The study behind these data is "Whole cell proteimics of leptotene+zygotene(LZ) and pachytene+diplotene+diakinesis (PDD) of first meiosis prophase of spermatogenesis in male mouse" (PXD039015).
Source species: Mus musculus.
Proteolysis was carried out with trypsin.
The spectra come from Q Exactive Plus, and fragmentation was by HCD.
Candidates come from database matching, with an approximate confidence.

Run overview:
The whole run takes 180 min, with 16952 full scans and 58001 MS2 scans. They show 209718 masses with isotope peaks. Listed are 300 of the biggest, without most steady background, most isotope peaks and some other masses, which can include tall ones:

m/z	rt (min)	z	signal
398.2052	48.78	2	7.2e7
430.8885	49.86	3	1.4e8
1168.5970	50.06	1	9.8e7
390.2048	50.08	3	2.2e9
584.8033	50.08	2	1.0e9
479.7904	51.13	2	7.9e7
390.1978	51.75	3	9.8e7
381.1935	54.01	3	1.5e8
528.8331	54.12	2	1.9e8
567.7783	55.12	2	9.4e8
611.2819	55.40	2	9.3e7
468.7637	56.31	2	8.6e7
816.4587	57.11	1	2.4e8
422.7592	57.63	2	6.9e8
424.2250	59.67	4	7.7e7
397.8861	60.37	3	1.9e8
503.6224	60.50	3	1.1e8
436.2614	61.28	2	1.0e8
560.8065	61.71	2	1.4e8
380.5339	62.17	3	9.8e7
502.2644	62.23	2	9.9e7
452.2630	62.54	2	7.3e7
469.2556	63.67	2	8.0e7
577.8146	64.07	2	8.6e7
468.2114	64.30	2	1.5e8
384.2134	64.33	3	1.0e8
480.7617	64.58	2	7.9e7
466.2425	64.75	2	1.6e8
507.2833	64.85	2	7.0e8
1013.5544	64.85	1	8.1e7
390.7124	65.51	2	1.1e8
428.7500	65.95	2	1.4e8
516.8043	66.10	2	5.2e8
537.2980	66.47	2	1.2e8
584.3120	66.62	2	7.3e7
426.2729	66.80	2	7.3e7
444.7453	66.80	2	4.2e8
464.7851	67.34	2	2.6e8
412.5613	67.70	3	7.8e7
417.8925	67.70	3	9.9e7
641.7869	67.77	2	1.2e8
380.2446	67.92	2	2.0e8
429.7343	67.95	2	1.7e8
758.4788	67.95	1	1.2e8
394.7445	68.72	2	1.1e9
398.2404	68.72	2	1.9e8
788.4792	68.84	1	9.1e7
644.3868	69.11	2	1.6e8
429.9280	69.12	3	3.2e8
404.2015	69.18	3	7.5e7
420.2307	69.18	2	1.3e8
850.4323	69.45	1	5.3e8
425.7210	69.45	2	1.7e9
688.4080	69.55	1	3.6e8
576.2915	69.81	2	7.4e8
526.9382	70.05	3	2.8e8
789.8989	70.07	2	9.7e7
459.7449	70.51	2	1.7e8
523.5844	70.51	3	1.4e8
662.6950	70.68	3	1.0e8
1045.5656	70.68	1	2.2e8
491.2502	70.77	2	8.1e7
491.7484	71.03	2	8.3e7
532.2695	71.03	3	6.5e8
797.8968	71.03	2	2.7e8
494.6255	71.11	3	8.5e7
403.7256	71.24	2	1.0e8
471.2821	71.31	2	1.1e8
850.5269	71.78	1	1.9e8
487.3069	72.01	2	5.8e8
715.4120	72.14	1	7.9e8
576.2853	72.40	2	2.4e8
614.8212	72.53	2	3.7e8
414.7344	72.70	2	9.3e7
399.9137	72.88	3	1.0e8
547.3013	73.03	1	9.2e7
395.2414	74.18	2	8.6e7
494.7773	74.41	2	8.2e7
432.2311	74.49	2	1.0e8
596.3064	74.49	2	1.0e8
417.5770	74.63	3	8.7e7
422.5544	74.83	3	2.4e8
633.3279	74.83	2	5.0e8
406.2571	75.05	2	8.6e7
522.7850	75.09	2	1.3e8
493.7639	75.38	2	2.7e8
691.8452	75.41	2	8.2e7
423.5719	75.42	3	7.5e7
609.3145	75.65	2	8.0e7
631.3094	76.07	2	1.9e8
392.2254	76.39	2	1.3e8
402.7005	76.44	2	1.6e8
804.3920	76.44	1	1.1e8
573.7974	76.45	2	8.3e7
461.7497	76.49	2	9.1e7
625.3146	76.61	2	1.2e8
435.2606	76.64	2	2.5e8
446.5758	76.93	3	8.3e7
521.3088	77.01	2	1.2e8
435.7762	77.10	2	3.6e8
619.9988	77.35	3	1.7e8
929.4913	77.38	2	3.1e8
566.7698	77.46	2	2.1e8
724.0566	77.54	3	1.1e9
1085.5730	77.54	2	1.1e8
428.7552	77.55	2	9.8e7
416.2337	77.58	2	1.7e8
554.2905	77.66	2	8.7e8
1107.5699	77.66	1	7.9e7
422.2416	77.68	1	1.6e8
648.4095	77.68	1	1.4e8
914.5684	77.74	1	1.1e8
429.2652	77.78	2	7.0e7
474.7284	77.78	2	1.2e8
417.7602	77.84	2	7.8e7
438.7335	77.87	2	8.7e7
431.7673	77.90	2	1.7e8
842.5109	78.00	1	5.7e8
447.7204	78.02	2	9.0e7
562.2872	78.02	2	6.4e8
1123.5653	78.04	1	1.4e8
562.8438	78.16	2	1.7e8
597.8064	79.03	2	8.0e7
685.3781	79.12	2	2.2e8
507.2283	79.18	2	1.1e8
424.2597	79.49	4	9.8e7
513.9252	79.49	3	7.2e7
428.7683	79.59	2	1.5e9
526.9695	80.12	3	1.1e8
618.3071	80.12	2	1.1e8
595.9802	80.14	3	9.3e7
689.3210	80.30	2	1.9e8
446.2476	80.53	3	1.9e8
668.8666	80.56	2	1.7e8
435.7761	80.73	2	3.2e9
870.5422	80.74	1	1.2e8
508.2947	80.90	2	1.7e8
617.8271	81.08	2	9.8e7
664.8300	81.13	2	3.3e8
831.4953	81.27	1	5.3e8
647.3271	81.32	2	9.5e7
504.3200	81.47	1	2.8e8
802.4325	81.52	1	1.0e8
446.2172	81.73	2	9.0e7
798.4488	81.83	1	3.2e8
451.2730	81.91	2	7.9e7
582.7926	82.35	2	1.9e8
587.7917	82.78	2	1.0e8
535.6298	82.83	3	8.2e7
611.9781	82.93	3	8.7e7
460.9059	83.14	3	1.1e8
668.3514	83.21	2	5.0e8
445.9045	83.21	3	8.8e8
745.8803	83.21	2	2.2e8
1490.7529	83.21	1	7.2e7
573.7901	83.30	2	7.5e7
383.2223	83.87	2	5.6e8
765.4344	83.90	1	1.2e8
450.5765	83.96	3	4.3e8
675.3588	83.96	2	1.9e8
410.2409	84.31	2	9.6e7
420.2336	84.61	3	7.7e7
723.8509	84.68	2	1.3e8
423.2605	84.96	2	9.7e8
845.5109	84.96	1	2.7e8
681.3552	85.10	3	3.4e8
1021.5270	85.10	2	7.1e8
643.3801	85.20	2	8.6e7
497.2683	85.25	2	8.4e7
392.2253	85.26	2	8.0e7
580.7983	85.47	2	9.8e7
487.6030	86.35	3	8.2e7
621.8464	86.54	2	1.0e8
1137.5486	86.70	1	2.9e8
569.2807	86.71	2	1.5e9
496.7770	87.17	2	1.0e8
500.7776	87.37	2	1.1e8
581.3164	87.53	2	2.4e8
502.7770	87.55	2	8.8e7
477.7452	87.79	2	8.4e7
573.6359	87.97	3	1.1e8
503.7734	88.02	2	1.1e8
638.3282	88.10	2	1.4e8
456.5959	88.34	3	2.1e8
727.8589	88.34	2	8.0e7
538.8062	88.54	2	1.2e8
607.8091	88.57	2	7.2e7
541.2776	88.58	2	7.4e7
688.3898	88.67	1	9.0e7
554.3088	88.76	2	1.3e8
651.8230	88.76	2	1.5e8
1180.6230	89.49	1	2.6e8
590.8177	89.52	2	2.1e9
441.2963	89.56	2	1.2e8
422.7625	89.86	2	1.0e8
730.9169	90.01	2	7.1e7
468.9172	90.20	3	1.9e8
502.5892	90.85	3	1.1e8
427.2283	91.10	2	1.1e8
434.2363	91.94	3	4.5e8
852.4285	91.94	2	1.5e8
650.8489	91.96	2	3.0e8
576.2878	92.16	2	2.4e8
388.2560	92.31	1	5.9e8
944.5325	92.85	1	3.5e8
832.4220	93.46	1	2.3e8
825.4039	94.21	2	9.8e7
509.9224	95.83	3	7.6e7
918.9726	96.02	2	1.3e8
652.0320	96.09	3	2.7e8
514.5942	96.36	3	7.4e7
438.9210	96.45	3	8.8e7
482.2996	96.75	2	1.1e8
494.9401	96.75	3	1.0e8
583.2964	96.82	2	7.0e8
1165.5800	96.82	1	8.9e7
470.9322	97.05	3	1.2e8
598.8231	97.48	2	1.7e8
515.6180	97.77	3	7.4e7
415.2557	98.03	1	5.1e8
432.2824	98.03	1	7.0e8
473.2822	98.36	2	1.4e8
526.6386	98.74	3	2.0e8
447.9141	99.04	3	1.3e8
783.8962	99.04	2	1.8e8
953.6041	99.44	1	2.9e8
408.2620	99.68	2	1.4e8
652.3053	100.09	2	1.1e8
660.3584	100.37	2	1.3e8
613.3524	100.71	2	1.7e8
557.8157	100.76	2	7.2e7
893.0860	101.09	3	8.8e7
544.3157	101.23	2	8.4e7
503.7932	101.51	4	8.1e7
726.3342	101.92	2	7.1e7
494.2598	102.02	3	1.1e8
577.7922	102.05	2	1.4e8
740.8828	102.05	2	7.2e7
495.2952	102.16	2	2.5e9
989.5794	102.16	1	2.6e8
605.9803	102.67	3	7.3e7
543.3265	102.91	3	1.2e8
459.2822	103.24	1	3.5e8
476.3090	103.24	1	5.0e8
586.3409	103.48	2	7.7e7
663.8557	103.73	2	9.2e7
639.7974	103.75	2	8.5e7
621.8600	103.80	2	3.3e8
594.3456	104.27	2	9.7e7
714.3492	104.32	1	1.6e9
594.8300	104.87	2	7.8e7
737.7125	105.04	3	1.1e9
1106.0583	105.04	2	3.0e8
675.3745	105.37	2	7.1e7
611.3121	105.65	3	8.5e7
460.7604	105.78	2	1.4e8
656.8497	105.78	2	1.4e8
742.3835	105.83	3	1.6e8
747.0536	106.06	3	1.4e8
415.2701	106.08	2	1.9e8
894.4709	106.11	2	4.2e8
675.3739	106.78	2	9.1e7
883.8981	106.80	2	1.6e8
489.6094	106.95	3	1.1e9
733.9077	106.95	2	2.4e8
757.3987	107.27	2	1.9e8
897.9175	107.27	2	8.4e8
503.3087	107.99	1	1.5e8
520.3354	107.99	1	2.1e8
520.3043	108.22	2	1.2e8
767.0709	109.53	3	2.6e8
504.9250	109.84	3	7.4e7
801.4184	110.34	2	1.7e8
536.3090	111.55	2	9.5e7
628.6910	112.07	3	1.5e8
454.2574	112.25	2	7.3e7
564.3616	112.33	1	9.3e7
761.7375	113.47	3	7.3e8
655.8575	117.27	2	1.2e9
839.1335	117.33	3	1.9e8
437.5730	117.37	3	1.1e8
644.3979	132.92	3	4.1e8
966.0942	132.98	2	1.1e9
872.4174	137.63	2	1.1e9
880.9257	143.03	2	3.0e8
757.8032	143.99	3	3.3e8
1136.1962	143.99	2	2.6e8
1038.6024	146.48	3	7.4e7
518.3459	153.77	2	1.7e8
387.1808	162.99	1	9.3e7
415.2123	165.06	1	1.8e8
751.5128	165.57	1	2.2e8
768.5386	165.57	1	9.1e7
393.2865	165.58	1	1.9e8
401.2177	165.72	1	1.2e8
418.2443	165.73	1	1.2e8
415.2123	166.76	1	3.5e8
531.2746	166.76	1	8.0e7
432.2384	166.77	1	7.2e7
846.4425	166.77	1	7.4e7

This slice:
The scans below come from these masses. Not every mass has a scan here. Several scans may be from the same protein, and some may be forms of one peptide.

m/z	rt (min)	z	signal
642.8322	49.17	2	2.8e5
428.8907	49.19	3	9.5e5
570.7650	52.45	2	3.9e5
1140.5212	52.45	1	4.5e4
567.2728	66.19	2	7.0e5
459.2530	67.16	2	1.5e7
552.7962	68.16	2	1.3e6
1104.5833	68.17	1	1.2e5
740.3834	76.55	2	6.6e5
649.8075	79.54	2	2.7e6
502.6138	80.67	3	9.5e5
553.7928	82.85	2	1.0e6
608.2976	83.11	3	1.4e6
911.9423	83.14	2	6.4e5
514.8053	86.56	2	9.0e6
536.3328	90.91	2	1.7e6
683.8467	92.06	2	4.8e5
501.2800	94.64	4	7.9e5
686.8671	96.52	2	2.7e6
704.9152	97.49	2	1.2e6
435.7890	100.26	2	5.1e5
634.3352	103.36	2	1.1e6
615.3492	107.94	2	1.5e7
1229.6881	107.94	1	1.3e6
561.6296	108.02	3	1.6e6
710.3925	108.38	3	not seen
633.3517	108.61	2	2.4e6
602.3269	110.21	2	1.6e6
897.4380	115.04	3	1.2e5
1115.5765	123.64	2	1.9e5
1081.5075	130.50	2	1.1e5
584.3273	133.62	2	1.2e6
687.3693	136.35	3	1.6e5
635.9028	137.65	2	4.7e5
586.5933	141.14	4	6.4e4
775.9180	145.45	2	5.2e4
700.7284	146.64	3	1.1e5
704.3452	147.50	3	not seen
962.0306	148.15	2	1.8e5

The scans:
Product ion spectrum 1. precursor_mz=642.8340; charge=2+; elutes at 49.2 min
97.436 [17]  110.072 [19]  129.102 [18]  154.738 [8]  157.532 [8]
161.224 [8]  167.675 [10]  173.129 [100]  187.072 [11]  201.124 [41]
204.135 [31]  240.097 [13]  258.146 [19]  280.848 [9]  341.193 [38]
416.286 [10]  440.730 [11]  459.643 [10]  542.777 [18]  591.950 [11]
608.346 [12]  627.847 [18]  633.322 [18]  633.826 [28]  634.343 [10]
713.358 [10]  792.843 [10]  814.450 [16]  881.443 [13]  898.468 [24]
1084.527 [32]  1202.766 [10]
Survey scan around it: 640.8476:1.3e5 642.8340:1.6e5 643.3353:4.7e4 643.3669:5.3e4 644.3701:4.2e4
Marked peaks: imm. H 110.072, y1-H2O 129.102, a2 173.129, int(GE) 187.072, b2 201.124, y2 204.135, b3 258.146, y3 341.193, y8-H2O²⁺ 440.730, y10²⁺ 542.777, precursor-H2O²⁺ 633.826, y8-NH3 881.443, y8 898.468
Proposed peptide: SLGEQQTTVHGK (0.90)
Source protein: GATOR1 complex protein DEPDC5 (Depdc5, P61460)

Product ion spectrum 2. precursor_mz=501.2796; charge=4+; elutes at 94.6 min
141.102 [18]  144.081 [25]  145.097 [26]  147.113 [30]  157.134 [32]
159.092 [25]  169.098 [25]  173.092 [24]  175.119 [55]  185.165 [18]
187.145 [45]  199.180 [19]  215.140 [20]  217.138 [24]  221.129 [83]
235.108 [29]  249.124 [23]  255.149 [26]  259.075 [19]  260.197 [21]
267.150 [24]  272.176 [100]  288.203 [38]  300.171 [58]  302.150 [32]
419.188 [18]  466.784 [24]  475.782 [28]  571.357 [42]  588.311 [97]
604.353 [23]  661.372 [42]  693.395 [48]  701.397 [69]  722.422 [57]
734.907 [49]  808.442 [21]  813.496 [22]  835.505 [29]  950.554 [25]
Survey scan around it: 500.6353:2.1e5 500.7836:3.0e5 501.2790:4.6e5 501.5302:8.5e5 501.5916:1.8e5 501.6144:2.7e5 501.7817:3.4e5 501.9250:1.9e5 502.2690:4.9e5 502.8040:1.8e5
Marked peaks: a2 145.097, b2 173.092, y1 175.119, y8²⁺ 475.782, y5 571.357, y11²⁺ 604.353, y12²⁺ 661.372, y13²⁺ 734.907, y14²⁺ 808.442, y7 813.496, y8 950.554
Proposed peptide: ATLTFFNSAVHNKPSLVR (0.99)
Source protein: Cullin-associated NEDD8-dissociated protein 2 (Cand2, Q6ZQ73)

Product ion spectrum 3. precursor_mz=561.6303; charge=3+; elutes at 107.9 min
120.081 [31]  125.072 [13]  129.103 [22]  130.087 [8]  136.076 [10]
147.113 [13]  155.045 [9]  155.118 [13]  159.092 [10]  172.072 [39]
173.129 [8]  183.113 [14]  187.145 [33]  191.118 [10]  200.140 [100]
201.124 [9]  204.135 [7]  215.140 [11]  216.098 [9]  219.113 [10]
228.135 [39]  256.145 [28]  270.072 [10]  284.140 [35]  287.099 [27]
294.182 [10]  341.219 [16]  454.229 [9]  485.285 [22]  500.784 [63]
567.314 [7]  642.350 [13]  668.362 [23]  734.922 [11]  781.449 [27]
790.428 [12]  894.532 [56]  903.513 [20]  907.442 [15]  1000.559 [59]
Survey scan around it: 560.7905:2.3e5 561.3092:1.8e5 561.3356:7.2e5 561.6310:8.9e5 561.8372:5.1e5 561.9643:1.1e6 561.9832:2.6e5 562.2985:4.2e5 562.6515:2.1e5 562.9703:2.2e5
Marked peaks: imm. F 120.081, y1-H2O 129.103, y1-NH3 130.087, y1 147.113, b2-NH3 155.045, imm. W 159.092, b2 172.072, b3-NH3 270.072, b3 287.099, y2 294.182, y8²⁺ 500.784, y10²⁺ 642.350, y7 903.513, y8 1000.559
Proposed peptide: NGDLPWPPLRNEFK (0.99)
Source protein: Dihydrofolate reductase (Dhfr, P00375)

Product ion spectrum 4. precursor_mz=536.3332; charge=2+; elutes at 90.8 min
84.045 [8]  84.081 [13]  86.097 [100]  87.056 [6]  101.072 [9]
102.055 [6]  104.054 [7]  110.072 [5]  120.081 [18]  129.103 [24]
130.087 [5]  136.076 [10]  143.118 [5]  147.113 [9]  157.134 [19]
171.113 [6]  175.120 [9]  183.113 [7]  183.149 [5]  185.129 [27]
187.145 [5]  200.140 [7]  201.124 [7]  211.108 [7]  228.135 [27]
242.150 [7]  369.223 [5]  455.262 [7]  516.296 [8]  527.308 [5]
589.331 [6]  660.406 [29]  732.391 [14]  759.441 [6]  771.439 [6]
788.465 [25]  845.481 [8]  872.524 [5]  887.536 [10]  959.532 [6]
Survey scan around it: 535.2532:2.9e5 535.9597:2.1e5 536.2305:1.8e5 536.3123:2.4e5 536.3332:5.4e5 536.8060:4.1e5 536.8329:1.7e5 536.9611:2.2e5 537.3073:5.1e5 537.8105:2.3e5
Marked peaks: imm. Q-NH3 84.045, imm. L/I 86.097, imm. Q 101.072, int(AV-CO) 143.118, a2 157.134, int(AV) 171.113, y1 175.120, b2 185.129, int(VQ-CO) 200.140, int(VQ) 228.135, y6 660.406, y7-NH3 771.439, y7 788.465, y8 887.536
Proposed peptide: LAVQSTALLR (0.90)
Source protein: Ubiquitin carboxyl-terminal hydrolase 40 (Usp40, Q8BWR4)

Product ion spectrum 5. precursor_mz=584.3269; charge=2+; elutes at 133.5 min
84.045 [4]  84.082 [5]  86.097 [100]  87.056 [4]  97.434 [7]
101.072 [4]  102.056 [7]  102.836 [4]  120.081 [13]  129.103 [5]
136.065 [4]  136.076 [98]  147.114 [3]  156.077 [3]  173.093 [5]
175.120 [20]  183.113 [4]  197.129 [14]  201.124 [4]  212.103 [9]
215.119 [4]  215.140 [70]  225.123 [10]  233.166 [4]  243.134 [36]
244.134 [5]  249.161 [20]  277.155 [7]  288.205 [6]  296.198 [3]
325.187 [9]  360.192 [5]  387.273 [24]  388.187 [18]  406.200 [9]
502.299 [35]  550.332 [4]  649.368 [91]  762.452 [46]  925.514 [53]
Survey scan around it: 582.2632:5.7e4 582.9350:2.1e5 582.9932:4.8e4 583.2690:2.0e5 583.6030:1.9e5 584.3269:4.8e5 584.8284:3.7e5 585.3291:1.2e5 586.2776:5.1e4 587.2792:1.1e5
Marked peaks: imm. E-H2O 84.045, imm. L/I 86.097, a1 102.056, imm. F 120.081, imm. Y 136.076, y1 175.120, a2 215.140, b2-H2O 225.123, b2 243.134, int(LY-CO) 249.161, int(LY) 277.155, y2 288.205, y5²⁺ 325.187, y3 387.273, b3-H2O 388.187, b3 406.200, y4 502.299, y5 649.368, y6 762.452, y7 925.514
Proposed peptide: ELYLFDVLR (0.99)
Source protein: Asparagine synthetase [glutamine-hydrolyzing] (Asns, Q61024)

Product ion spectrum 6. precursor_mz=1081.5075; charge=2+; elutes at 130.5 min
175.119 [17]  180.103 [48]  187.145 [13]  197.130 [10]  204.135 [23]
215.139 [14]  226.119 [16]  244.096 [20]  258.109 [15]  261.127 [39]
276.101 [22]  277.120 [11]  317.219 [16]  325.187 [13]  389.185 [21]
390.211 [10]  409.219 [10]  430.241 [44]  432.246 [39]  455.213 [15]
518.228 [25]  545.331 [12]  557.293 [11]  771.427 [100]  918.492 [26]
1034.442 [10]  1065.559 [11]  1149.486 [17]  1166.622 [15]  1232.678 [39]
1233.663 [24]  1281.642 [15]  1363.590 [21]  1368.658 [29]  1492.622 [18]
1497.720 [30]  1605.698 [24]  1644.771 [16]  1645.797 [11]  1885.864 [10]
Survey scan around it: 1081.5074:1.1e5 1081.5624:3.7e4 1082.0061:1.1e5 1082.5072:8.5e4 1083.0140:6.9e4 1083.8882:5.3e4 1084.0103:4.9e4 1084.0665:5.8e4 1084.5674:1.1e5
Marked peaks: b2-CH4SO 197.130, y2 204.135, int(QE) 258.109, b2 261.127, int(M(ox)Q) 276.101, int(EF) 277.120, y3 317.219, b3-CH4SO 325.187, b3 389.185, y4 432.246, int(PEID) 455.213, b4 518.228, y5 545.331, y7 771.427, y8 918.492, y9 1065.559, y10 1166.622, y11 1281.642, y12 1368.658, y13 1497.720, y14 1644.771
Proposed peptide: IM(ox)QEFESDTFFPEIDLGK (0.99)
Source protein: Dihydrofolate reductase (Dhfr, P00375)

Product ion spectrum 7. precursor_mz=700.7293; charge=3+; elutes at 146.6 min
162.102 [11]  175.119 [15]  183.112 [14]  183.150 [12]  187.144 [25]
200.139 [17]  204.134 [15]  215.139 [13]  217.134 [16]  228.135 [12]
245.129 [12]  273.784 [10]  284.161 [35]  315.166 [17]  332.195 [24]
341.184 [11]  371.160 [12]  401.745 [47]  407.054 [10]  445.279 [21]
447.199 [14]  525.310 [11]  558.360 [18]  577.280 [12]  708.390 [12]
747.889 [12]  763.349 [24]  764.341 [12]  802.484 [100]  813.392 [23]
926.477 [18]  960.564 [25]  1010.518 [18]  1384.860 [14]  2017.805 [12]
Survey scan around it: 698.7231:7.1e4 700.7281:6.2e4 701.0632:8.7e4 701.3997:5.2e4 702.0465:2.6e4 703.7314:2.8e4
Marked peaks: int(LT-CO) 187.144, y2 204.134, int(LT) 215.139, int(PF-CO) 217.134, int(PF) 245.129, y3-NH3 315.166, y3 332.195, b4 371.160, y7²⁺ 401.745, y4 445.279, y5 558.360, y7 802.484, b8 813.392, b9 926.477, y9 960.564
Proposed peptide: SGPESLELLTLSAPFLIQGK (0.90)
Source protein: Protection of telomeres protein 1 (Pot1, Q91WC1)

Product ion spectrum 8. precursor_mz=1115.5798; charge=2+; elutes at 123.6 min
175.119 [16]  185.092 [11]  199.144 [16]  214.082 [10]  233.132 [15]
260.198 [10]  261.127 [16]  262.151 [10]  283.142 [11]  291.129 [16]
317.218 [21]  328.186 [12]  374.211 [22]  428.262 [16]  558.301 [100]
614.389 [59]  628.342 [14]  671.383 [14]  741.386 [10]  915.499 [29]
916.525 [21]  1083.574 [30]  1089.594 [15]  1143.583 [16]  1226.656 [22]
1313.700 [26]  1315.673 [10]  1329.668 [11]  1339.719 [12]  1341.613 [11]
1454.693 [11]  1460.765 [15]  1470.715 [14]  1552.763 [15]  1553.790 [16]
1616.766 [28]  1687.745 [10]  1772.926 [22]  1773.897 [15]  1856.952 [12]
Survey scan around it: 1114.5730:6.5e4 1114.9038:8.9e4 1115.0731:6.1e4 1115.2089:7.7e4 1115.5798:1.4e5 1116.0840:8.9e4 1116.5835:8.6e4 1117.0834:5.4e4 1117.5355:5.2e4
Marked peaks: y1 175.119, b2 199.144, y2 262.151, b3 328.186, y5 558.301, y6 671.383, y8 915.499, y10 1143.583, y12 1313.700, y13 1460.765, y16 1772.926
Proposed peptide: VVEEPNTFGLNNPFLPQASR at M+1 (0.85)

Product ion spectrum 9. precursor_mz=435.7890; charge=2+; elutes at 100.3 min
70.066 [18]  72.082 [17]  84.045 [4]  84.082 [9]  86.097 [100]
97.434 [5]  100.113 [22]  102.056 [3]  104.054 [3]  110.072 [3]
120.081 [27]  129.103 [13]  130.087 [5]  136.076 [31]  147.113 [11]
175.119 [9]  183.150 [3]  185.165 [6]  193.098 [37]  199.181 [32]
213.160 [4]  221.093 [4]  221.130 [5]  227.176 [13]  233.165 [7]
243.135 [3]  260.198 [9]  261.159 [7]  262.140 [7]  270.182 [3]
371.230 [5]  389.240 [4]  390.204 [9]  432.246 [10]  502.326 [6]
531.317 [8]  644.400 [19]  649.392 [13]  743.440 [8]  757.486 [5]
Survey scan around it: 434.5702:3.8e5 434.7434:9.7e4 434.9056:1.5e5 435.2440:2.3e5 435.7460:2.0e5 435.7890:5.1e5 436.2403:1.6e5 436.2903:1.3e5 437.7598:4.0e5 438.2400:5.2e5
Marked peaks: imm. V 72.082, imm. K-NH3 84.082, imm. L/I 86.097, y1-H2O 129.103, y1-NH3 130.087, y1 147.113, int(LV-CO) 185.165, a2 199.181, int(LV) 213.160, b2 227.176, y2 262.140, int(LVG) 270.182, y4 432.246, y5 531.317, y6 644.400, y7 757.486
Proposed peptide: LLLVGIDK (0.99)
Source protein: AP-4 complex subunit beta-1 (Ap4b1, Q9WV76)

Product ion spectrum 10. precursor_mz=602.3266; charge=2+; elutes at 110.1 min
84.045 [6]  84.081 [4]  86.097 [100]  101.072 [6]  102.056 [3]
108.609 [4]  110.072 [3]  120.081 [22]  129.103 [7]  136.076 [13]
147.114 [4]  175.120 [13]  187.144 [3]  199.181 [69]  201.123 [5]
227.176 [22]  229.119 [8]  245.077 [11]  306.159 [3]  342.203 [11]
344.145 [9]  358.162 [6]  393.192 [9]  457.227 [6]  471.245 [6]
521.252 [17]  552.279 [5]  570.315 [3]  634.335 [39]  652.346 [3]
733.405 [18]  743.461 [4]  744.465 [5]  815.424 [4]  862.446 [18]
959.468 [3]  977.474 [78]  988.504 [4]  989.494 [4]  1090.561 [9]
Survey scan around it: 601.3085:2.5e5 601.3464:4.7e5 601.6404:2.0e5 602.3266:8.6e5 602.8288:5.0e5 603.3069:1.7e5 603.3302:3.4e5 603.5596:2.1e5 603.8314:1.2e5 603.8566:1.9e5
Marked peaks: imm. E-H2O 84.045, imm. L/I 86.097, imm. Q 101.072, imm. E 102.056, y1 175.120, a2 199.181, int(LD-CO) 201.123, b2 227.176, int(LD) 229.119, int(DE) 245.077, y2 306.159, b3 342.203, int(DEV) 344.145, int(LDE) 358.162, y3 393.192, int(LDEV) 457.227, b4 471.245, y4 521.252, b5 570.315, y5 634.335, y6 733.405, y7 862.446, y8-H2O 959.468, y8 977.474, y9 1090.561
Proposed peptide: LLDEVIQSMR (0.99)
Source protein: Exosome complex component RRP43 (Exosc8, Q9D753)

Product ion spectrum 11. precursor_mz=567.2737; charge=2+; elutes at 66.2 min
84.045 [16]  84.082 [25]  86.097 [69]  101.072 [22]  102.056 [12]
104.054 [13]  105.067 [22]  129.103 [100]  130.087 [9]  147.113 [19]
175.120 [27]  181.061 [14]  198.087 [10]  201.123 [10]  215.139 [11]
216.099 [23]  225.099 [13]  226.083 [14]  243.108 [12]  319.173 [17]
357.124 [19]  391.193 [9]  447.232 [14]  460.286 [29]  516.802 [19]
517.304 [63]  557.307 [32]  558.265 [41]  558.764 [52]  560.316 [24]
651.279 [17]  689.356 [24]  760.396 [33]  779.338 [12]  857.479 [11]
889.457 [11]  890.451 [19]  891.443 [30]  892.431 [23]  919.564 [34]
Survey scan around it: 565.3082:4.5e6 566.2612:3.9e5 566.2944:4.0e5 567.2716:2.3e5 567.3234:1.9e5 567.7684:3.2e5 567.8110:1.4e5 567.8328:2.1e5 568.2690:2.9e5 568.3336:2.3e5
Marked peaks: imm. E-H2O 84.045, imm. L/I 86.097, a1 101.072, imm. E 102.056, imm. M 104.054, y1 175.120, b2-H2O 225.099, b2-NH3 226.083, b2 243.108, y3 319.173, b3-NH3 357.124, y4 447.232, precursor-H2O²⁺ 558.265, precursor-NH3²⁺ 558.764, y5 560.316, y6 689.356, y7 760.396, y8 891.443
Proposed peptide: QNMAELQGSR (0.99)
Source protein: GATOR1 complex protein DEPDC5 (Depdc5, P61460)

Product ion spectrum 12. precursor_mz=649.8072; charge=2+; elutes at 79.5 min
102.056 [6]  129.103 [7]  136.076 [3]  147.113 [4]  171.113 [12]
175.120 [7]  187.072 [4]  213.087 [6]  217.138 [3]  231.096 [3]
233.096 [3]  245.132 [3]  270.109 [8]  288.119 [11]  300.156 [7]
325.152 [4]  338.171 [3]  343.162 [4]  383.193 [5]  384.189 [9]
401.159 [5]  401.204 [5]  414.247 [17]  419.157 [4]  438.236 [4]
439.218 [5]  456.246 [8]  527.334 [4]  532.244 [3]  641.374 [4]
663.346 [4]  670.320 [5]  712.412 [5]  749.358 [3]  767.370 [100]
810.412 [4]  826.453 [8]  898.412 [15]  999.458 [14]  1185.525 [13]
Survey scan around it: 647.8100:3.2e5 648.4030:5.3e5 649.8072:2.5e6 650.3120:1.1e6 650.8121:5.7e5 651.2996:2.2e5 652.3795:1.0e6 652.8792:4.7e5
Marked peaks: imm. E 102.056, imm. Y 136.076, b2 171.113, y1 175.120, int(GE) 187.072, int(ET-H2O) 213.087, int(ET) 231.096, int(TM) 233.096, int(GET-H2O) 270.109, int(GET) 288.119, b3 300.156, b4-H2O 383.193, y7²⁺ 384.189, b4 401.204, b5 532.244, y6 670.320, y7-H2O 749.358, y7 767.370, y8 898.412, y9 999.458, y11 1185.525
Proposed peptide: IGETMPSAYSSR (0.99)
Source protein: MCG1035416 (mCG_1035416, A0ABJ3HKR0)

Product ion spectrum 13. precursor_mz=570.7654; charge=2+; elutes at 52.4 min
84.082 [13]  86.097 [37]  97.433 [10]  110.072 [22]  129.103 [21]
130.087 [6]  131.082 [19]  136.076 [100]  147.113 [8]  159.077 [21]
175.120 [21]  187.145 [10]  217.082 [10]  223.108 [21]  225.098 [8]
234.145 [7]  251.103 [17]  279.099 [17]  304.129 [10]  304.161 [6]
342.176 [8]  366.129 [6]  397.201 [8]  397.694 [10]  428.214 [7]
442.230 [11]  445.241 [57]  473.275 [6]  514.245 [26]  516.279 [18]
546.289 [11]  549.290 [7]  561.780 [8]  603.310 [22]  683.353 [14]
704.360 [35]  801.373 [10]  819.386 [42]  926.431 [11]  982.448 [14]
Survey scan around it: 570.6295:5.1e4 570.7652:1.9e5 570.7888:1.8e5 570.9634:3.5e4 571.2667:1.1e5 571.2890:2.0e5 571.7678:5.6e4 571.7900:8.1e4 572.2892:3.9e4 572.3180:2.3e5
Marked peaks: imm. K-NH3 84.082, y1-H2O 129.103, y1-NH3 130.087, a2 131.082, imm. Y 136.076, y1 147.113, b2 159.077, int(DT) 217.082, int(SY-CO) 223.108, y2 234.145, int(SY) 251.103, int(YD) 279.099, b3-H2O 304.129, int(SYD) 366.129, y4-NH3 428.214, y4 445.241, y5 516.279, y6 603.310, y7 704.360, y8-H2O 801.373, y8 819.386, y9 982.448
Proposed peptide: ASYDTSAPNSK (0.99)
Source protein: N(6)-adenosine-methyltransferase non-catalytic subunit METTL14 (Mettl14, Q3UIK4)

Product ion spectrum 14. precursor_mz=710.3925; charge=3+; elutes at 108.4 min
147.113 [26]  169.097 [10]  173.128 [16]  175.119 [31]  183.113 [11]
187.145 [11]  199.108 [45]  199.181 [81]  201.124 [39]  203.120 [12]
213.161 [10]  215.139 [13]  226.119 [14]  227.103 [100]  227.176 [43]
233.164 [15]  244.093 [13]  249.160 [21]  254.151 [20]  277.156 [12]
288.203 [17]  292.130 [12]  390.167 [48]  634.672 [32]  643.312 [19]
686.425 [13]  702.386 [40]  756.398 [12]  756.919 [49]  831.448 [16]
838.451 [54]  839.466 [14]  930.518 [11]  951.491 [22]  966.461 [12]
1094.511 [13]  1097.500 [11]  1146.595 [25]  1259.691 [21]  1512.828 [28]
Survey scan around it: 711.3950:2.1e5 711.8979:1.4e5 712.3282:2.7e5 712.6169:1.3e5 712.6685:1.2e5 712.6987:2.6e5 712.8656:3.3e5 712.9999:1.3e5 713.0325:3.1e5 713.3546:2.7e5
Marked peaks: y1 147.113, a2 199.181, b2 227.176, int(PGV) 254.151, int(PEY) 390.167, int(PEYPGV) 643.312, y14²⁺ 756.919, y7 831.448, y15²⁺ 838.451, y8 930.518, y17²⁺ 951.491, y10 1146.595, y11 1259.691, y14 1512.828
Proposed peptide: LLPEYPGVLSEVQEEKGIK at M+1 (0.90)
Source protein: Dihydrofolate reductase (Dhfr, P00375)

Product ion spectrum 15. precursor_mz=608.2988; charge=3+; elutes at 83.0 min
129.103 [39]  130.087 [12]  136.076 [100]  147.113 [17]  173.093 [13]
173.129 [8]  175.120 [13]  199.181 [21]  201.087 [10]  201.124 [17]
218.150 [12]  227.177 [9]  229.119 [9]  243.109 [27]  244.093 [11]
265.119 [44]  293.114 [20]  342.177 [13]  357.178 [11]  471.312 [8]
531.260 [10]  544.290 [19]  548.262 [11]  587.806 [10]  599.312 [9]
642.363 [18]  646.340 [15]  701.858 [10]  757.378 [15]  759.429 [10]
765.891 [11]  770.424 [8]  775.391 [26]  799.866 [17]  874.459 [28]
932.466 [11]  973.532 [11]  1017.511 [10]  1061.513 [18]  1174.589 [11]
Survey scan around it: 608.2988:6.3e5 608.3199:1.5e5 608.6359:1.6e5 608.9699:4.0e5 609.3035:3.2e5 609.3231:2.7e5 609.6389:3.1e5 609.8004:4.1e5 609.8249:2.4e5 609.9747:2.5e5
Marked peaks: y1-H2O 129.103, y1-NH3 130.087, imm. Y 136.076, y1 147.113, int(LI-CO) 199.181, y2-NH3 201.124, y2 218.150, int(LI) 227.177, int(DL) 229.119, int(QD) 244.093, a2 265.119, b2 293.114, int(QDL) 357.178, y9²⁺ 531.260, y10²⁺ 587.806, y12²⁺ 701.858, y13-NH3²⁺ 757.378, y13²⁺ 765.891, y8 932.466, y9 1061.513, y10 1174.589
Proposed peptide: YEQDLIEEEEKAQAK (0.99)
Source protein: MCG1035416 (mCG_1035416, A0ABJ3HKR0)

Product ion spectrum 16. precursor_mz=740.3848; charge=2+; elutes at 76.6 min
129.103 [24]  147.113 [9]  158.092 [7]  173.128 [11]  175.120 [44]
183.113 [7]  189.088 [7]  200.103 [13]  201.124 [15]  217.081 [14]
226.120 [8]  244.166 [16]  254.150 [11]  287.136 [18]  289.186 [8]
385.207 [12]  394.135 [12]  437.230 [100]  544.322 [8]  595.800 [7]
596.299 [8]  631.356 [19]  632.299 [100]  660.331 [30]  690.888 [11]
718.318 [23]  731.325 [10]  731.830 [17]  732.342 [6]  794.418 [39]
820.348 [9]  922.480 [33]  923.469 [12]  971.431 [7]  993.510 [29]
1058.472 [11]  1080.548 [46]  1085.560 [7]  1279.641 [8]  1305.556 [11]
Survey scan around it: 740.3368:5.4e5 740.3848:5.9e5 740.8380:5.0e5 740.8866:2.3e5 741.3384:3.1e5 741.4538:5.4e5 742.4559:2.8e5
Marked peaks: y1-NH3 158.092, a2 173.128, y1 175.120, b2-H2O 183.113, b2 201.124, a3 244.166, b3-H2O 254.150, int(SAQ) 287.136, y4 544.322, y10-H2O²⁺ 595.800, y10-NH3²⁺ 596.299, y5 631.356, y6 794.418, y7 922.480, y8 993.510, y9 1080.548, y11 1279.641
Proposed peptide: LSAQSAQYSQQLR (0.99)
Source protein: F-BAR and double SH3 domains protein 1 (Fchsd1, Q6PFY1)

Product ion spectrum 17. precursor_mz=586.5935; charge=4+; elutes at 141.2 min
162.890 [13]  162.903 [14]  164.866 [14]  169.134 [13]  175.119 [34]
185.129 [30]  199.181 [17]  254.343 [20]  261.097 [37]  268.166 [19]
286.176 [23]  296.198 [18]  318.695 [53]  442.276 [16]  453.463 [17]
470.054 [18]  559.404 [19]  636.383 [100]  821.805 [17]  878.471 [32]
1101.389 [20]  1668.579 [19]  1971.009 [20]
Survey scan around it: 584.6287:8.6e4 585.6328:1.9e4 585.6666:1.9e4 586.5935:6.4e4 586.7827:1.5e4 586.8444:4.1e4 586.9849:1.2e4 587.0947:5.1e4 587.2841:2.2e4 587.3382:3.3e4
Marked peaks: y1 175.119, b2 185.129, b3-H2O 268.166, b3 286.176, y6²⁺ 318.695, y4 442.276, y6 636.383
Proposed peptide: LATLAALDALAQSQGLGLPPPAVR (0.60)
Source protein: Cullin-associated NEDD8-dissociated protein 2 (Cand2, Q6ZQ73), if the peptide is right

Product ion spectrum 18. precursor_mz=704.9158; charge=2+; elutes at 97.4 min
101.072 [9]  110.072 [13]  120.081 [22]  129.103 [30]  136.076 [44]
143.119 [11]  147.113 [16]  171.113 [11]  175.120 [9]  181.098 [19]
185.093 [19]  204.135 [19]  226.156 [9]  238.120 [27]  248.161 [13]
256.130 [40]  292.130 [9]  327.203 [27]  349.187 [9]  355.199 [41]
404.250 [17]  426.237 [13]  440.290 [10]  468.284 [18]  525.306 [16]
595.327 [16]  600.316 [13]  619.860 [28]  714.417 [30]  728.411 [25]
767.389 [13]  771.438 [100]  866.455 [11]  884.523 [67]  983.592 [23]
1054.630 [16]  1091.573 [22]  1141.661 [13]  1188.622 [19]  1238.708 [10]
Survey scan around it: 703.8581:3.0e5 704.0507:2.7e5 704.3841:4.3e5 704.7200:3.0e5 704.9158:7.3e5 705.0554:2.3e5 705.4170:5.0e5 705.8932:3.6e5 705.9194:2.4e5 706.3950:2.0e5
Marked peaks: y1-H2O 129.103, a2 143.119, y1 147.113, b2 171.113, int(PS) 185.093, y2 204.135, int(APS-H2O) 238.120, int(APS) 256.130, a4 327.203, b4 355.199, y4 404.250, b5 426.237, int(PSAVL) 468.284, b6 525.306, y13²⁺ 619.860, y7 714.417, y8 771.438, y9 884.523, y10 983.592, y11 1054.630, y12 1141.661, y13 1238.708
Proposed peptide: VAPSAVLGPNVSIGK (0.99)
Source protein: Mannose-1-phosphate guanylyltransferase regulatory subunit alpha (Gmppa, Q922H4)

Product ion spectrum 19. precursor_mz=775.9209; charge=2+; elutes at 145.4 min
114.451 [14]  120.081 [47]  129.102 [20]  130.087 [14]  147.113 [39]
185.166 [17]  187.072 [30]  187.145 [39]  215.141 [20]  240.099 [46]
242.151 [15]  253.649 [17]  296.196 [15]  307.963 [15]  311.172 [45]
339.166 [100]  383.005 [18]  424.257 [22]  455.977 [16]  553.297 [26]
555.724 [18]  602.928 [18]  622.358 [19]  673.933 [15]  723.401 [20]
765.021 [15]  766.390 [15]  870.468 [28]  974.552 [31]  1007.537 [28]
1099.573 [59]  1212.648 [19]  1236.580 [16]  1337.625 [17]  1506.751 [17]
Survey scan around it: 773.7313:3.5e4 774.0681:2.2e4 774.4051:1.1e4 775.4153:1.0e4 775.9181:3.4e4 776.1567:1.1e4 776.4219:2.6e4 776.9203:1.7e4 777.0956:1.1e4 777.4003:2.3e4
Marked peaks: imm. F 120.081, y1-H2O 129.102, y1-NH3 130.087, y1 147.113, int(IT-CO) 187.145, int(IT) 215.141, b2 240.099, a3 311.172, b3 339.166, b5 553.297, y5 622.358, y6 723.401, y7 870.468, y9 1099.573, y10 1212.648
Proposed peptide: (pyro)-QQVITQFTSQFLK (0.99)
Source protein: Preferentially expressed antigen in melanoma-like protein 1 (Pramel1, Q99MW3)

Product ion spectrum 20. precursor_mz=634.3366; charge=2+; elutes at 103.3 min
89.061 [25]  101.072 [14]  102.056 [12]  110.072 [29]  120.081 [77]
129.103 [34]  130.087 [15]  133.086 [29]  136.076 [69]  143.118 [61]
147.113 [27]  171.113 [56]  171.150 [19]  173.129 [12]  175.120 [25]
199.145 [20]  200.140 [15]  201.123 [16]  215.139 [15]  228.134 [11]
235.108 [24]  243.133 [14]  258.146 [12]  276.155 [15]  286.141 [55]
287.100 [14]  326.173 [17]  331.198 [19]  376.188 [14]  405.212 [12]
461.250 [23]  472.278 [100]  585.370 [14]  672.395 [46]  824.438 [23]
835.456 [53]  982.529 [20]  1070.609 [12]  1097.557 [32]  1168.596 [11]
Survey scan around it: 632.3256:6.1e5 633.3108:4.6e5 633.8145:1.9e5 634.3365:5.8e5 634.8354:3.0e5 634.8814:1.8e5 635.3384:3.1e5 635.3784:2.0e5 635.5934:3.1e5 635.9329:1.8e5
Marked peaks: imm. E 102.056, imm. F 120.081, y1-H2O 129.103, y1-NH3 130.087, imm. Y 136.076, a2 143.118, y1 147.113, b2 171.113, int(SL-CO) 173.129, int(SL) 201.123, a3 258.146, y2 276.155, b3 286.141, int(PVE) 326.173, y4 472.278, y6 672.395, y7 835.456, y8 982.529, y9 1097.557, y10 1168.596
Proposed peptide: VADFYSLPVEK (0.99)
Source protein: Ubiquitin carboxyl-terminal hydrolase 40 (Usp40, Q8BWR4)

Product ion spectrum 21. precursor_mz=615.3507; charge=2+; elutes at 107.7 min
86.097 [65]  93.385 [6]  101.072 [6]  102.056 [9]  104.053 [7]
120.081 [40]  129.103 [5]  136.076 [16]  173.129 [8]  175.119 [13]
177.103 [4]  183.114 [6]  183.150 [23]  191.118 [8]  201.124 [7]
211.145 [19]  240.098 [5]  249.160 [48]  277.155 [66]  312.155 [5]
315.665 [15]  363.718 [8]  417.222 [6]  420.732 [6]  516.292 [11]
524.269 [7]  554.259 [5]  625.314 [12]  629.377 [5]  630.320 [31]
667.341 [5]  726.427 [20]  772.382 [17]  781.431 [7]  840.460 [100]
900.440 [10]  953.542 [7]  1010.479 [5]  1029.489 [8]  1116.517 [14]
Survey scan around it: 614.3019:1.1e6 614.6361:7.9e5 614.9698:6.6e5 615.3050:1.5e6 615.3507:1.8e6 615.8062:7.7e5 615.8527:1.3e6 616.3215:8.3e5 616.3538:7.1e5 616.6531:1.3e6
Marked peaks: imm. L/I 86.097, imm. E 102.056, imm. Y 136.076, y1 175.119, int(IP-CO) 183.150, int(IP) 211.145, a2 249.160, b2 277.155, y6²⁺ 315.665, y8²⁺ 420.732, y6 630.320, y8 840.460, y9 953.542
Proposed peptide: LYIPLPEASAR (0.90)
Source protein: Fidgetin-like protein 1 (Fignl1, Q8BPY9)

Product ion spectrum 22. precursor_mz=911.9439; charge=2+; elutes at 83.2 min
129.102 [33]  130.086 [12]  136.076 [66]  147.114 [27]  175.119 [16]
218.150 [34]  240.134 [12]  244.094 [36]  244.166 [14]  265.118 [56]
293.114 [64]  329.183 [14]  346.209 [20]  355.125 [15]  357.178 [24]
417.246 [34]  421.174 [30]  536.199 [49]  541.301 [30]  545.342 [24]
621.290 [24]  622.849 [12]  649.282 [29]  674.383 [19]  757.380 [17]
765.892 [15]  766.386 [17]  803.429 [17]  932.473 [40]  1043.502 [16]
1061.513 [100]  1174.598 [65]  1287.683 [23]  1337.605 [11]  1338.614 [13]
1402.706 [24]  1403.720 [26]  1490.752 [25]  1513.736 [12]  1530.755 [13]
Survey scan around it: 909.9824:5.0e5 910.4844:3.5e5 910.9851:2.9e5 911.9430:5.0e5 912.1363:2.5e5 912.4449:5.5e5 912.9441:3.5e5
Same neutral mass as scan 15, at another charge and at about the same time. The peaks in common include scan 15's b2, y1, y2, y8, y9, y10 and y13²⁺.
Marked peaks: y1-H2O 129.102, y1-NH3 130.086, imm. Y 136.076, y1 147.114, y2 218.150, int(QD) 244.094, a2 265.118, b2 293.114, y3-NH3 329.183, y3 346.209, int(QDL) 357.178, y4 417.246, b3 421.174, b4 536.199, y5 545.342, a5 621.290, b5 649.282, y6 674.383, y13-NH3²⁺ 757.380, y13²⁺ 765.892, y7 803.429, y8 932.473, y9-H2O 1043.502, y9 1061.513, y10 1174.598, y11 1287.683, y12 1402.706, y12 M+1 1403.720, y13-NH3 1513.736, y13 1530.755
Proposed peptide: YEQDLIEEEEKAQAK (0.99)
Source protein: MCG1035416 (mCG_1035416, A0ABJ3HKR0)

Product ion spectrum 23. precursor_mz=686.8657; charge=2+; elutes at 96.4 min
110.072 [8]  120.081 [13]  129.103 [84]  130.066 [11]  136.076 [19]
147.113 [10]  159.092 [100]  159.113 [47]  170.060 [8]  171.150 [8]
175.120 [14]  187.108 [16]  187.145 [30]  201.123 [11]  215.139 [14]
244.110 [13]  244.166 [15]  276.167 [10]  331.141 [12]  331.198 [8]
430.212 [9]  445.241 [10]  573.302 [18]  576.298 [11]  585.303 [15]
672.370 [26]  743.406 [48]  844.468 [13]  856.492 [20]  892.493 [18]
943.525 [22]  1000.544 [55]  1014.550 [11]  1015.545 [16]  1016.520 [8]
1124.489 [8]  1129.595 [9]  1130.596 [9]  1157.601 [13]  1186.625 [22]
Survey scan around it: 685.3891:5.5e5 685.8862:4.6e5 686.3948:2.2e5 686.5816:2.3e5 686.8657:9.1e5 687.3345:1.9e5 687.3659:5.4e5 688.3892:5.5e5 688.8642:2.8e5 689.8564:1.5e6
Marked peaks: y1-H2O 129.103, y1 147.113, imm. W 159.092, a2 159.113, b2 187.108, int(SL) 201.123, int(WG) 244.110, y2 244.166, int(WGS) 331.141, y3 331.198, b4 430.212, y4 445.241, y5 573.302, y11-NH3²⁺ 585.303, y6 672.370, y7 743.406, y8 856.492, y9 943.525, y10 1000.544, y11 1186.625
Proposed peptide: SVWGSLAVQNSPK (0.99)
Source protein: Negative elongation factor E (Nelfe, P19426)

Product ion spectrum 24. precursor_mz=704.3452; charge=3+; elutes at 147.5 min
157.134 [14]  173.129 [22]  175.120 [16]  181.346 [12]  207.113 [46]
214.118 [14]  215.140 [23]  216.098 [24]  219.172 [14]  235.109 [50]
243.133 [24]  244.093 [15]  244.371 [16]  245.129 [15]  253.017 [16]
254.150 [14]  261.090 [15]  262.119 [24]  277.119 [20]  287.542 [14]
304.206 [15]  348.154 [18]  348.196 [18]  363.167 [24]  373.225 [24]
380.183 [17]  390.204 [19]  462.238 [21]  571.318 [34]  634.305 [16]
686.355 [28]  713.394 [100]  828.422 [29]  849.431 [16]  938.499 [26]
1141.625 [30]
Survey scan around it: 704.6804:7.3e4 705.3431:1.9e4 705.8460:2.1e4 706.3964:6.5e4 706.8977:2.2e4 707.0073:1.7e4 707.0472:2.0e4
Marked peaks: y1 175.120, a2 207.113, b2 235.109, int(AEF) 348.154, b3 348.196, y6 713.394, y7 828.422
Proposed peptide: SFIAEFMESLQDPDLNVR (0.90)
Source protein: Cullin-associated NEDD8-dissociated protein 2 (Cand2, Q6ZQ73)

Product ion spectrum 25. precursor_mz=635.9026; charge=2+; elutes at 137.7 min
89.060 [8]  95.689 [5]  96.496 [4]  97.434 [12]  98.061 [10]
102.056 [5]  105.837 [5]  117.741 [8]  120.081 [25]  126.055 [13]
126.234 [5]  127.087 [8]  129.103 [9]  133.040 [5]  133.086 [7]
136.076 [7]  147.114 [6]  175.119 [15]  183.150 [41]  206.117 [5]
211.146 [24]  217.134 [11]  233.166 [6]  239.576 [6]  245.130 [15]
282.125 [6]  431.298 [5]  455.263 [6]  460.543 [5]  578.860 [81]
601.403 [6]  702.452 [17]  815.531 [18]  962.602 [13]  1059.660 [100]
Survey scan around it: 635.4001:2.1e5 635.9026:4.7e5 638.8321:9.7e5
Marked peaks: imm. F 120.081, y1 175.119, a2 183.150, b2 211.146, int(PF-CO) 217.134, int(PF) 245.130, b4 455.263, y10²⁺ 578.860, y5 601.403, y6 702.452, y7 815.531, y8 962.602, y9 1059.660
Proposed peptide: LPPFLTISLLR at M+1 (0.99)
Source protein: Ubiquitin carboxyl-terminal hydrolase 40 (Usp40, Q8BWR4)

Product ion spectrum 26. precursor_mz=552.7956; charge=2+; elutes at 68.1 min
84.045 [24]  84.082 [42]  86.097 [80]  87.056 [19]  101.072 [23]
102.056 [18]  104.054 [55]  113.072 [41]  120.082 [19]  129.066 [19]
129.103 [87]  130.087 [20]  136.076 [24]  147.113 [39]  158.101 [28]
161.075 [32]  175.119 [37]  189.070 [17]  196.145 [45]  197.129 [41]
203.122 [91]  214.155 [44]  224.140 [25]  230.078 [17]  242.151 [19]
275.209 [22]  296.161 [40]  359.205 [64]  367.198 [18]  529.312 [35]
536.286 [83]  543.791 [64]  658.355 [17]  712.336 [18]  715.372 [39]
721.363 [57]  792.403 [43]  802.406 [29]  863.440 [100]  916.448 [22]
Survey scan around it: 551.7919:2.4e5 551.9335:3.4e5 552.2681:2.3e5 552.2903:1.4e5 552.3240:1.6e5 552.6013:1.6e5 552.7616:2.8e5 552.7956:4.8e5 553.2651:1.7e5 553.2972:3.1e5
Marked peaks: imm. Q-NH3 84.045, imm. L/I 86.097, a1 101.072, int(AG) 129.066, imm. Y 136.076, y1 175.119, a2 214.155, b2-H2O 224.140, b2 242.151, b3-NH3 296.161, b4-NH3 367.198, y4 536.286, precursor-H2O²⁺ 543.791, y6 721.363, y7 792.403, y8 863.440
Proposed peptide: QLAAGQPYTR (0.99)
Source protein: Cullin-associated NEDD8-dissociated protein 2 (Cand2, Q6ZQ73)

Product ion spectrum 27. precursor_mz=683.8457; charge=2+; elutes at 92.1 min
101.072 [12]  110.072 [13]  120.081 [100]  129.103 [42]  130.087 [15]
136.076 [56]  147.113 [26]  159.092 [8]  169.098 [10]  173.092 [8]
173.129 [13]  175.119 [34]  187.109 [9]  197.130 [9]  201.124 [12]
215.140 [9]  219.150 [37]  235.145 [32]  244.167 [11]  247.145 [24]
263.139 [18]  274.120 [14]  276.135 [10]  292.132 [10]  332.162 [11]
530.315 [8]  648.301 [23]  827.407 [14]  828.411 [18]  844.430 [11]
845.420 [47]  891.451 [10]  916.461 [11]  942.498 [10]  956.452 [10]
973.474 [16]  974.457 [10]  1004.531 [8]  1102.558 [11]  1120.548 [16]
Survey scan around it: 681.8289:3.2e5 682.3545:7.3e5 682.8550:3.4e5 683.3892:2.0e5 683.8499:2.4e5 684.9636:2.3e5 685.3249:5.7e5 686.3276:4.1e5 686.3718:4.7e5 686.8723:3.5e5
Marked peaks: imm. Q 101.072, imm. H 110.072, imm. F 120.081, y1-H2O 129.103, y1-NH3 130.087, y1 147.113, a2 219.150, b2 247.145, int(FQ) 276.135, y4 530.315, y7-H2O 827.407, y7 845.420, y8-NH3 956.452, y8 973.474, y9 1120.548
Proposed peptide: VFFQAEDHFVK (0.99)
Source protein: Activator of basal transcription 1 (Abt1, Q9QYL7)

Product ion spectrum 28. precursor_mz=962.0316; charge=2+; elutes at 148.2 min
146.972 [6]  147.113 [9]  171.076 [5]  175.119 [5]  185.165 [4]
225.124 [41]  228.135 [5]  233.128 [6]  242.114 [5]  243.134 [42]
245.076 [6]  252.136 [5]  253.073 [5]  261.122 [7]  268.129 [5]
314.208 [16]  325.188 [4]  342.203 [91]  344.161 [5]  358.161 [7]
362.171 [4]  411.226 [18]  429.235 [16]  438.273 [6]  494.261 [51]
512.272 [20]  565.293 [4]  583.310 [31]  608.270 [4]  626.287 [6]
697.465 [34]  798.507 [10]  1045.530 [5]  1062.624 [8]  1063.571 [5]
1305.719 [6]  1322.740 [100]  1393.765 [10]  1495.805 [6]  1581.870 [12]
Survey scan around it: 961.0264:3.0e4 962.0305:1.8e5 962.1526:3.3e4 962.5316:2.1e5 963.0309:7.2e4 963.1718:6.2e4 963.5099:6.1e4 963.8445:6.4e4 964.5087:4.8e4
Marked peaks: y1 147.113, b2-H2O 225.124, int(LN) 228.135, int(PY-CO) 233.128, b2 243.134, int(PY) 261.122, a3 314.208, int(PLN) 325.188, b3 342.203, int(PYT-H2O) 344.161, int(PYT) 362.171, b4-H2O 411.226, b4 429.235, int(PLNL) 438.273, b5-H2O 512.272, b6-H2O 583.310, int(PYTYT) 626.287, y6 697.465, y7 798.507, y9 1062.624, y11-NH3 1305.719, y11 1322.740, y12 1393.765, y14 1581.870
Proposed peptide: (ac)-SLVSTAPYTYTPLNLLK (0.99)
Source protein: Protection of telomeres protein 1 (Pot1, Q91WC1)

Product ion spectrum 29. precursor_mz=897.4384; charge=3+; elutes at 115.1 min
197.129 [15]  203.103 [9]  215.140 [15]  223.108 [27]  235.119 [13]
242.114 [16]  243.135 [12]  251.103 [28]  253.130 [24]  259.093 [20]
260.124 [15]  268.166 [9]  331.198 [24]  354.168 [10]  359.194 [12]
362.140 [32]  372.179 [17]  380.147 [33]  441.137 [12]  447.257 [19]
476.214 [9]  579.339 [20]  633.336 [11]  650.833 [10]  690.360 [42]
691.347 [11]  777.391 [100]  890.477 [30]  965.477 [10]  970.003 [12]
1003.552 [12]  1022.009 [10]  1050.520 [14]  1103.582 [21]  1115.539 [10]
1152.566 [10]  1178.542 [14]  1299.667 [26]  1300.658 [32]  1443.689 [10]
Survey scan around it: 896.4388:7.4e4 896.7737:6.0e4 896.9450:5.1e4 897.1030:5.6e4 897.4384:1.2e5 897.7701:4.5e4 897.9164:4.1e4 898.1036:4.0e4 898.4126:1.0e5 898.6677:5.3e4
Marked peaks: b3 362.140, y5 579.339, y18²⁺ 965.477, y19²⁺ 1022.009, y10 1152.566, y12 1443.689
Proposed peptide: VDM(ox)VWIVGGSSVYQEAMNQPGHLR at M+1 (0.90)
Source protein: Dihydrofolate reductase (Dhfr, P00375)

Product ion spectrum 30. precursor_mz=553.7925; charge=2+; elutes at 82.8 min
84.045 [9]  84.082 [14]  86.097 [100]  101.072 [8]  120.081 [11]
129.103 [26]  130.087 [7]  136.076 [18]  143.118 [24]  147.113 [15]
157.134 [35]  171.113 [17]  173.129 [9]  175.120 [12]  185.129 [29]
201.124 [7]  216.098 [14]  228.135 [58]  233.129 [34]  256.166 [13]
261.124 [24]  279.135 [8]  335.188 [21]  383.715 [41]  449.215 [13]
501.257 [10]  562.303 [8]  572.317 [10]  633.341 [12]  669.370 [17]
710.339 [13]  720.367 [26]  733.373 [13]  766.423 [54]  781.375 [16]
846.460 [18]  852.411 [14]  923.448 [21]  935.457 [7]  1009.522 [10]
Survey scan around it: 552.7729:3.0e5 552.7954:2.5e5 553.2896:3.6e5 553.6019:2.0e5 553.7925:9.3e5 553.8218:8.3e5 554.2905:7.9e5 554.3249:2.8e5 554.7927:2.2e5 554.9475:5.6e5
Marked peaks: imm. E-H2O 84.045, imm. K-NH3 84.082, imm. L/I 86.097, y1-H2O 129.103, y1-NH3 130.087, imm. Y 136.076, y1 147.113, a2 233.129, b2 261.124, y7 733.373, y8 846.460, y9 1009.522
Proposed peptide: PYLGSEDVVK (0.90)
Source protein: AP-4 complex subunit beta-1 (Ap4b1, Q9WV76)

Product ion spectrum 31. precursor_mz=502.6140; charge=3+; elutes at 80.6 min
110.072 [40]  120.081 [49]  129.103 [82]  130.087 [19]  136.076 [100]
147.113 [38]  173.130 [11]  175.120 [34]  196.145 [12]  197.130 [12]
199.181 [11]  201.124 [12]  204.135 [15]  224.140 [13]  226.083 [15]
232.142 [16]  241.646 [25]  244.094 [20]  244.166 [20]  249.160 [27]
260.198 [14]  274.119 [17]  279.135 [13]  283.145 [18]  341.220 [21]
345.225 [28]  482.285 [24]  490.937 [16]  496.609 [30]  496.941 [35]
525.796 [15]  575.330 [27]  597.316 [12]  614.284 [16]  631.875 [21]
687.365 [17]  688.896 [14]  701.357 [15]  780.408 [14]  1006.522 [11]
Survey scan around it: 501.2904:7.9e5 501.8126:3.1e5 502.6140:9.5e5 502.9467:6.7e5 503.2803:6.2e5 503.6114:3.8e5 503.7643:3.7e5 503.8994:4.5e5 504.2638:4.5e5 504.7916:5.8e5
Marked peaks: imm. H 110.072, int(SL-CO) 173.130, y1 175.120, int(SL) 201.124, b2-H2O 226.083, y2 232.142, y4²⁺ 241.646, b2 244.094, y3 345.225, y4 482.285, precursor-H2O³⁺ 496.609, precursor-NH3³⁺ 496.941, y9²⁺ 525.796, y10²⁺ 575.330, y5 597.316, y11²⁺ 631.875, y12²⁺ 688.896, y7-NH3 780.408
Proposed peptide: ENLVRPSLDHLGR (0.99)
Source protein: SR-related and CTD-associated factor 8 (Scaf8, Q6DID3)

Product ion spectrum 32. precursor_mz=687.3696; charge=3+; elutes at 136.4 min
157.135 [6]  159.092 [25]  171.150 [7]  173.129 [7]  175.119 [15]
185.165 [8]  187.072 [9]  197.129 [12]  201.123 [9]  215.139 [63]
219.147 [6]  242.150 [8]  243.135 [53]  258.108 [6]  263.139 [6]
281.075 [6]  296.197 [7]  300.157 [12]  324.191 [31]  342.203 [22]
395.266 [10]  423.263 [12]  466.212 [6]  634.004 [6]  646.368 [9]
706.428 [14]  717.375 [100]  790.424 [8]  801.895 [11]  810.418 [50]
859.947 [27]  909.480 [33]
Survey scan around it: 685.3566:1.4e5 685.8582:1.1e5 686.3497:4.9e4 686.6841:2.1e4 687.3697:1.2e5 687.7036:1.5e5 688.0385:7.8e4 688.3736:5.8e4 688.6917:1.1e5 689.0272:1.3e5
Marked peaks: imm. W 159.092, y1 175.119, a2 215.139, b2 243.135, b3-H2O 324.191, b3 342.203, b4-H2O 423.263, y6 706.428, y12²⁺ 717.375, y13-NH3²⁺ 801.895, y13²⁺ 810.418, y14²⁺ 859.947, y15²⁺ 909.480
Proposed peptide: EIVVWPMMRPDIFTGLR (0.90)
Source protein: Fidgetin-like protein 1 (Fignl1, Q8BPY9)

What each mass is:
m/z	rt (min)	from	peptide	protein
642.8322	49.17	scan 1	SLGEQQTTVHGK	Depdc5
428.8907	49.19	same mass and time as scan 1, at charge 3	SLGEQQTTVHGK	Depdc5
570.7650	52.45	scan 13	ASYDTSAPNSK	Mettl14
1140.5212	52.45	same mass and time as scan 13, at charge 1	ASYDTSAPNSK	Mettl14
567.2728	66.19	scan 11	QNMAELQGSR	Depdc5
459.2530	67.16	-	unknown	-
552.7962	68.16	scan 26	QLAAGQPYTR	Cand2
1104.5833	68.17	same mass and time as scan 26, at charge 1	QLAAGQPYTR	Cand2
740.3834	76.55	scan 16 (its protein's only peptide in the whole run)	LSAQSAQYSQQLR	Fchsd1 (rests on one peptide)
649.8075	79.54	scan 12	IGETMPSAYSSR	MCG1035416 (A0ABJ3HKR0)
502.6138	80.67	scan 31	ENLVRPSLDHLGR	Scaf8
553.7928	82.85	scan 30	PYLGSEDVVK	Ap4b1
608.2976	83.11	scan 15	YEQDLIEEEEKAQAK	MCG1035416 (A0ABJ3HKR0)
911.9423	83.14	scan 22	YEQDLIEEEEKAQAK	MCG1035416 (A0ABJ3HKR0)
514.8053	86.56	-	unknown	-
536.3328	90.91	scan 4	LAVQSTALLR	Usp40
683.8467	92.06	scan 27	VFFQAEDHFVK	Abt1
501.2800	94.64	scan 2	ATLTFFNSAVHNKPSLVR	Cand2
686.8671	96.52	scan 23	SVWGSLAVQNSPK	Nelfe
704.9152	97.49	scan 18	VAPSAVLGPNVSIGK	Gmppa
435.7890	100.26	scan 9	LLLVGIDK	Ap4b1
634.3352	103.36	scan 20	VADFYSLPVEK	Usp40
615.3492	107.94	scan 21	LYIPLPEASAR	Fignl1
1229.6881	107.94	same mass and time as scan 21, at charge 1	LYIPLPEASAR	Fignl1
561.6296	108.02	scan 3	NGDLPWPPLRNEFK	Dhfr
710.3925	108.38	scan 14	LLPEYPGVLSEVQEEKGIK at M+1	Dhfr
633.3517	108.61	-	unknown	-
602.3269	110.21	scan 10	LLDEVIQSMR	Exosc8
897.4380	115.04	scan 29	VDM(ox)VWIVGGSSVYQEAMNQPGHLR at M+1	Dhfr
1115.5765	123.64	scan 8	VVEEPNTFGLNNPFLPQASR at M+1	-
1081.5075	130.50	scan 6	IM(ox)QEFESDTFFPEIDLGK	Dhfr
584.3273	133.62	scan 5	ELYLFDVLR	Asns
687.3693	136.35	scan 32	EIVVWPMMRPDIFTGLR	Fignl1
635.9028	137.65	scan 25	LPPFLTISLLR at M+1	Usp40
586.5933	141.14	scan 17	LATLAALDALAQSQGLGLPPPAVR (uncertain)	Cand2, if the peptide is right
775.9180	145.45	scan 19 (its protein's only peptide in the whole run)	(pyro)-QQVITQFTSQFLK	Pramel1 (rests on one peptide)
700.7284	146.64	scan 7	SGPESLELLTLSAPFLIQGK	Pot1
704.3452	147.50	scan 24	SFIAEFMESLQDPDLNVR	Cand2
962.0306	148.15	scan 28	(ac)-SLVSTAPYTYTPLNLLK	Pot1

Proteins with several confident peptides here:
- Scans 1 and 11: 2 peptides of GATOR1 complex protein DEPDC5 (Depdc5, P61460). These scans cover residues 638-647 and 1043-1054 of its 1591 residues.
- Scans 2, 24 and 26: 3 peptides of Cullin-associated NEDD8-dissociated protein 2 (Cand2, Q6ZQ73). These scans cover residues 977-986, 1010-1027 and 1029-1046 of its 1235 residues. Scan 17 may belong here too.
- Scans 3, 6, 14 and 29: 4 peptides of Dihydrofolate reductase (Dhfr, P00375). These scans cover residues 20-33, 110-133, 139-156 and 159-177 of its 187 residues.
- Scans 4, 20 and 25: 3 peptides of Ubiquitin carboxyl-terminal hydrolase 40 (Usp40, Q8BWR4). These scans cover residues 238-248, 1013-1022 and 1106-1116 of its 1235 residues.
- Scans 7 and 28: 2 peptides of Protection of telomeres protein 1 (Pot1, Q91WC1). These scans cover residues 2-18 and 484-503 of its 640 residues.
- Scans 9 and 30: 2 peptides of AP-4 complex subunit beta-1 (Ap4b1, Q9WV76). These scans cover residues 2-11 and 521-528 of its 738 residues.
- Scans 12, 15 and 22: 2 peptides of MCG1035416 (mCG_1035416, A0ABJ3HKR0). These scans cover residues 290-316 of its 340 residues.
- Scans 21 and 32: 2 peptides of Fidgetin-like protein 1 (Fignl1, Q8BPY9). These scans cover residues 424-440 and 572-582 of its 683 residues.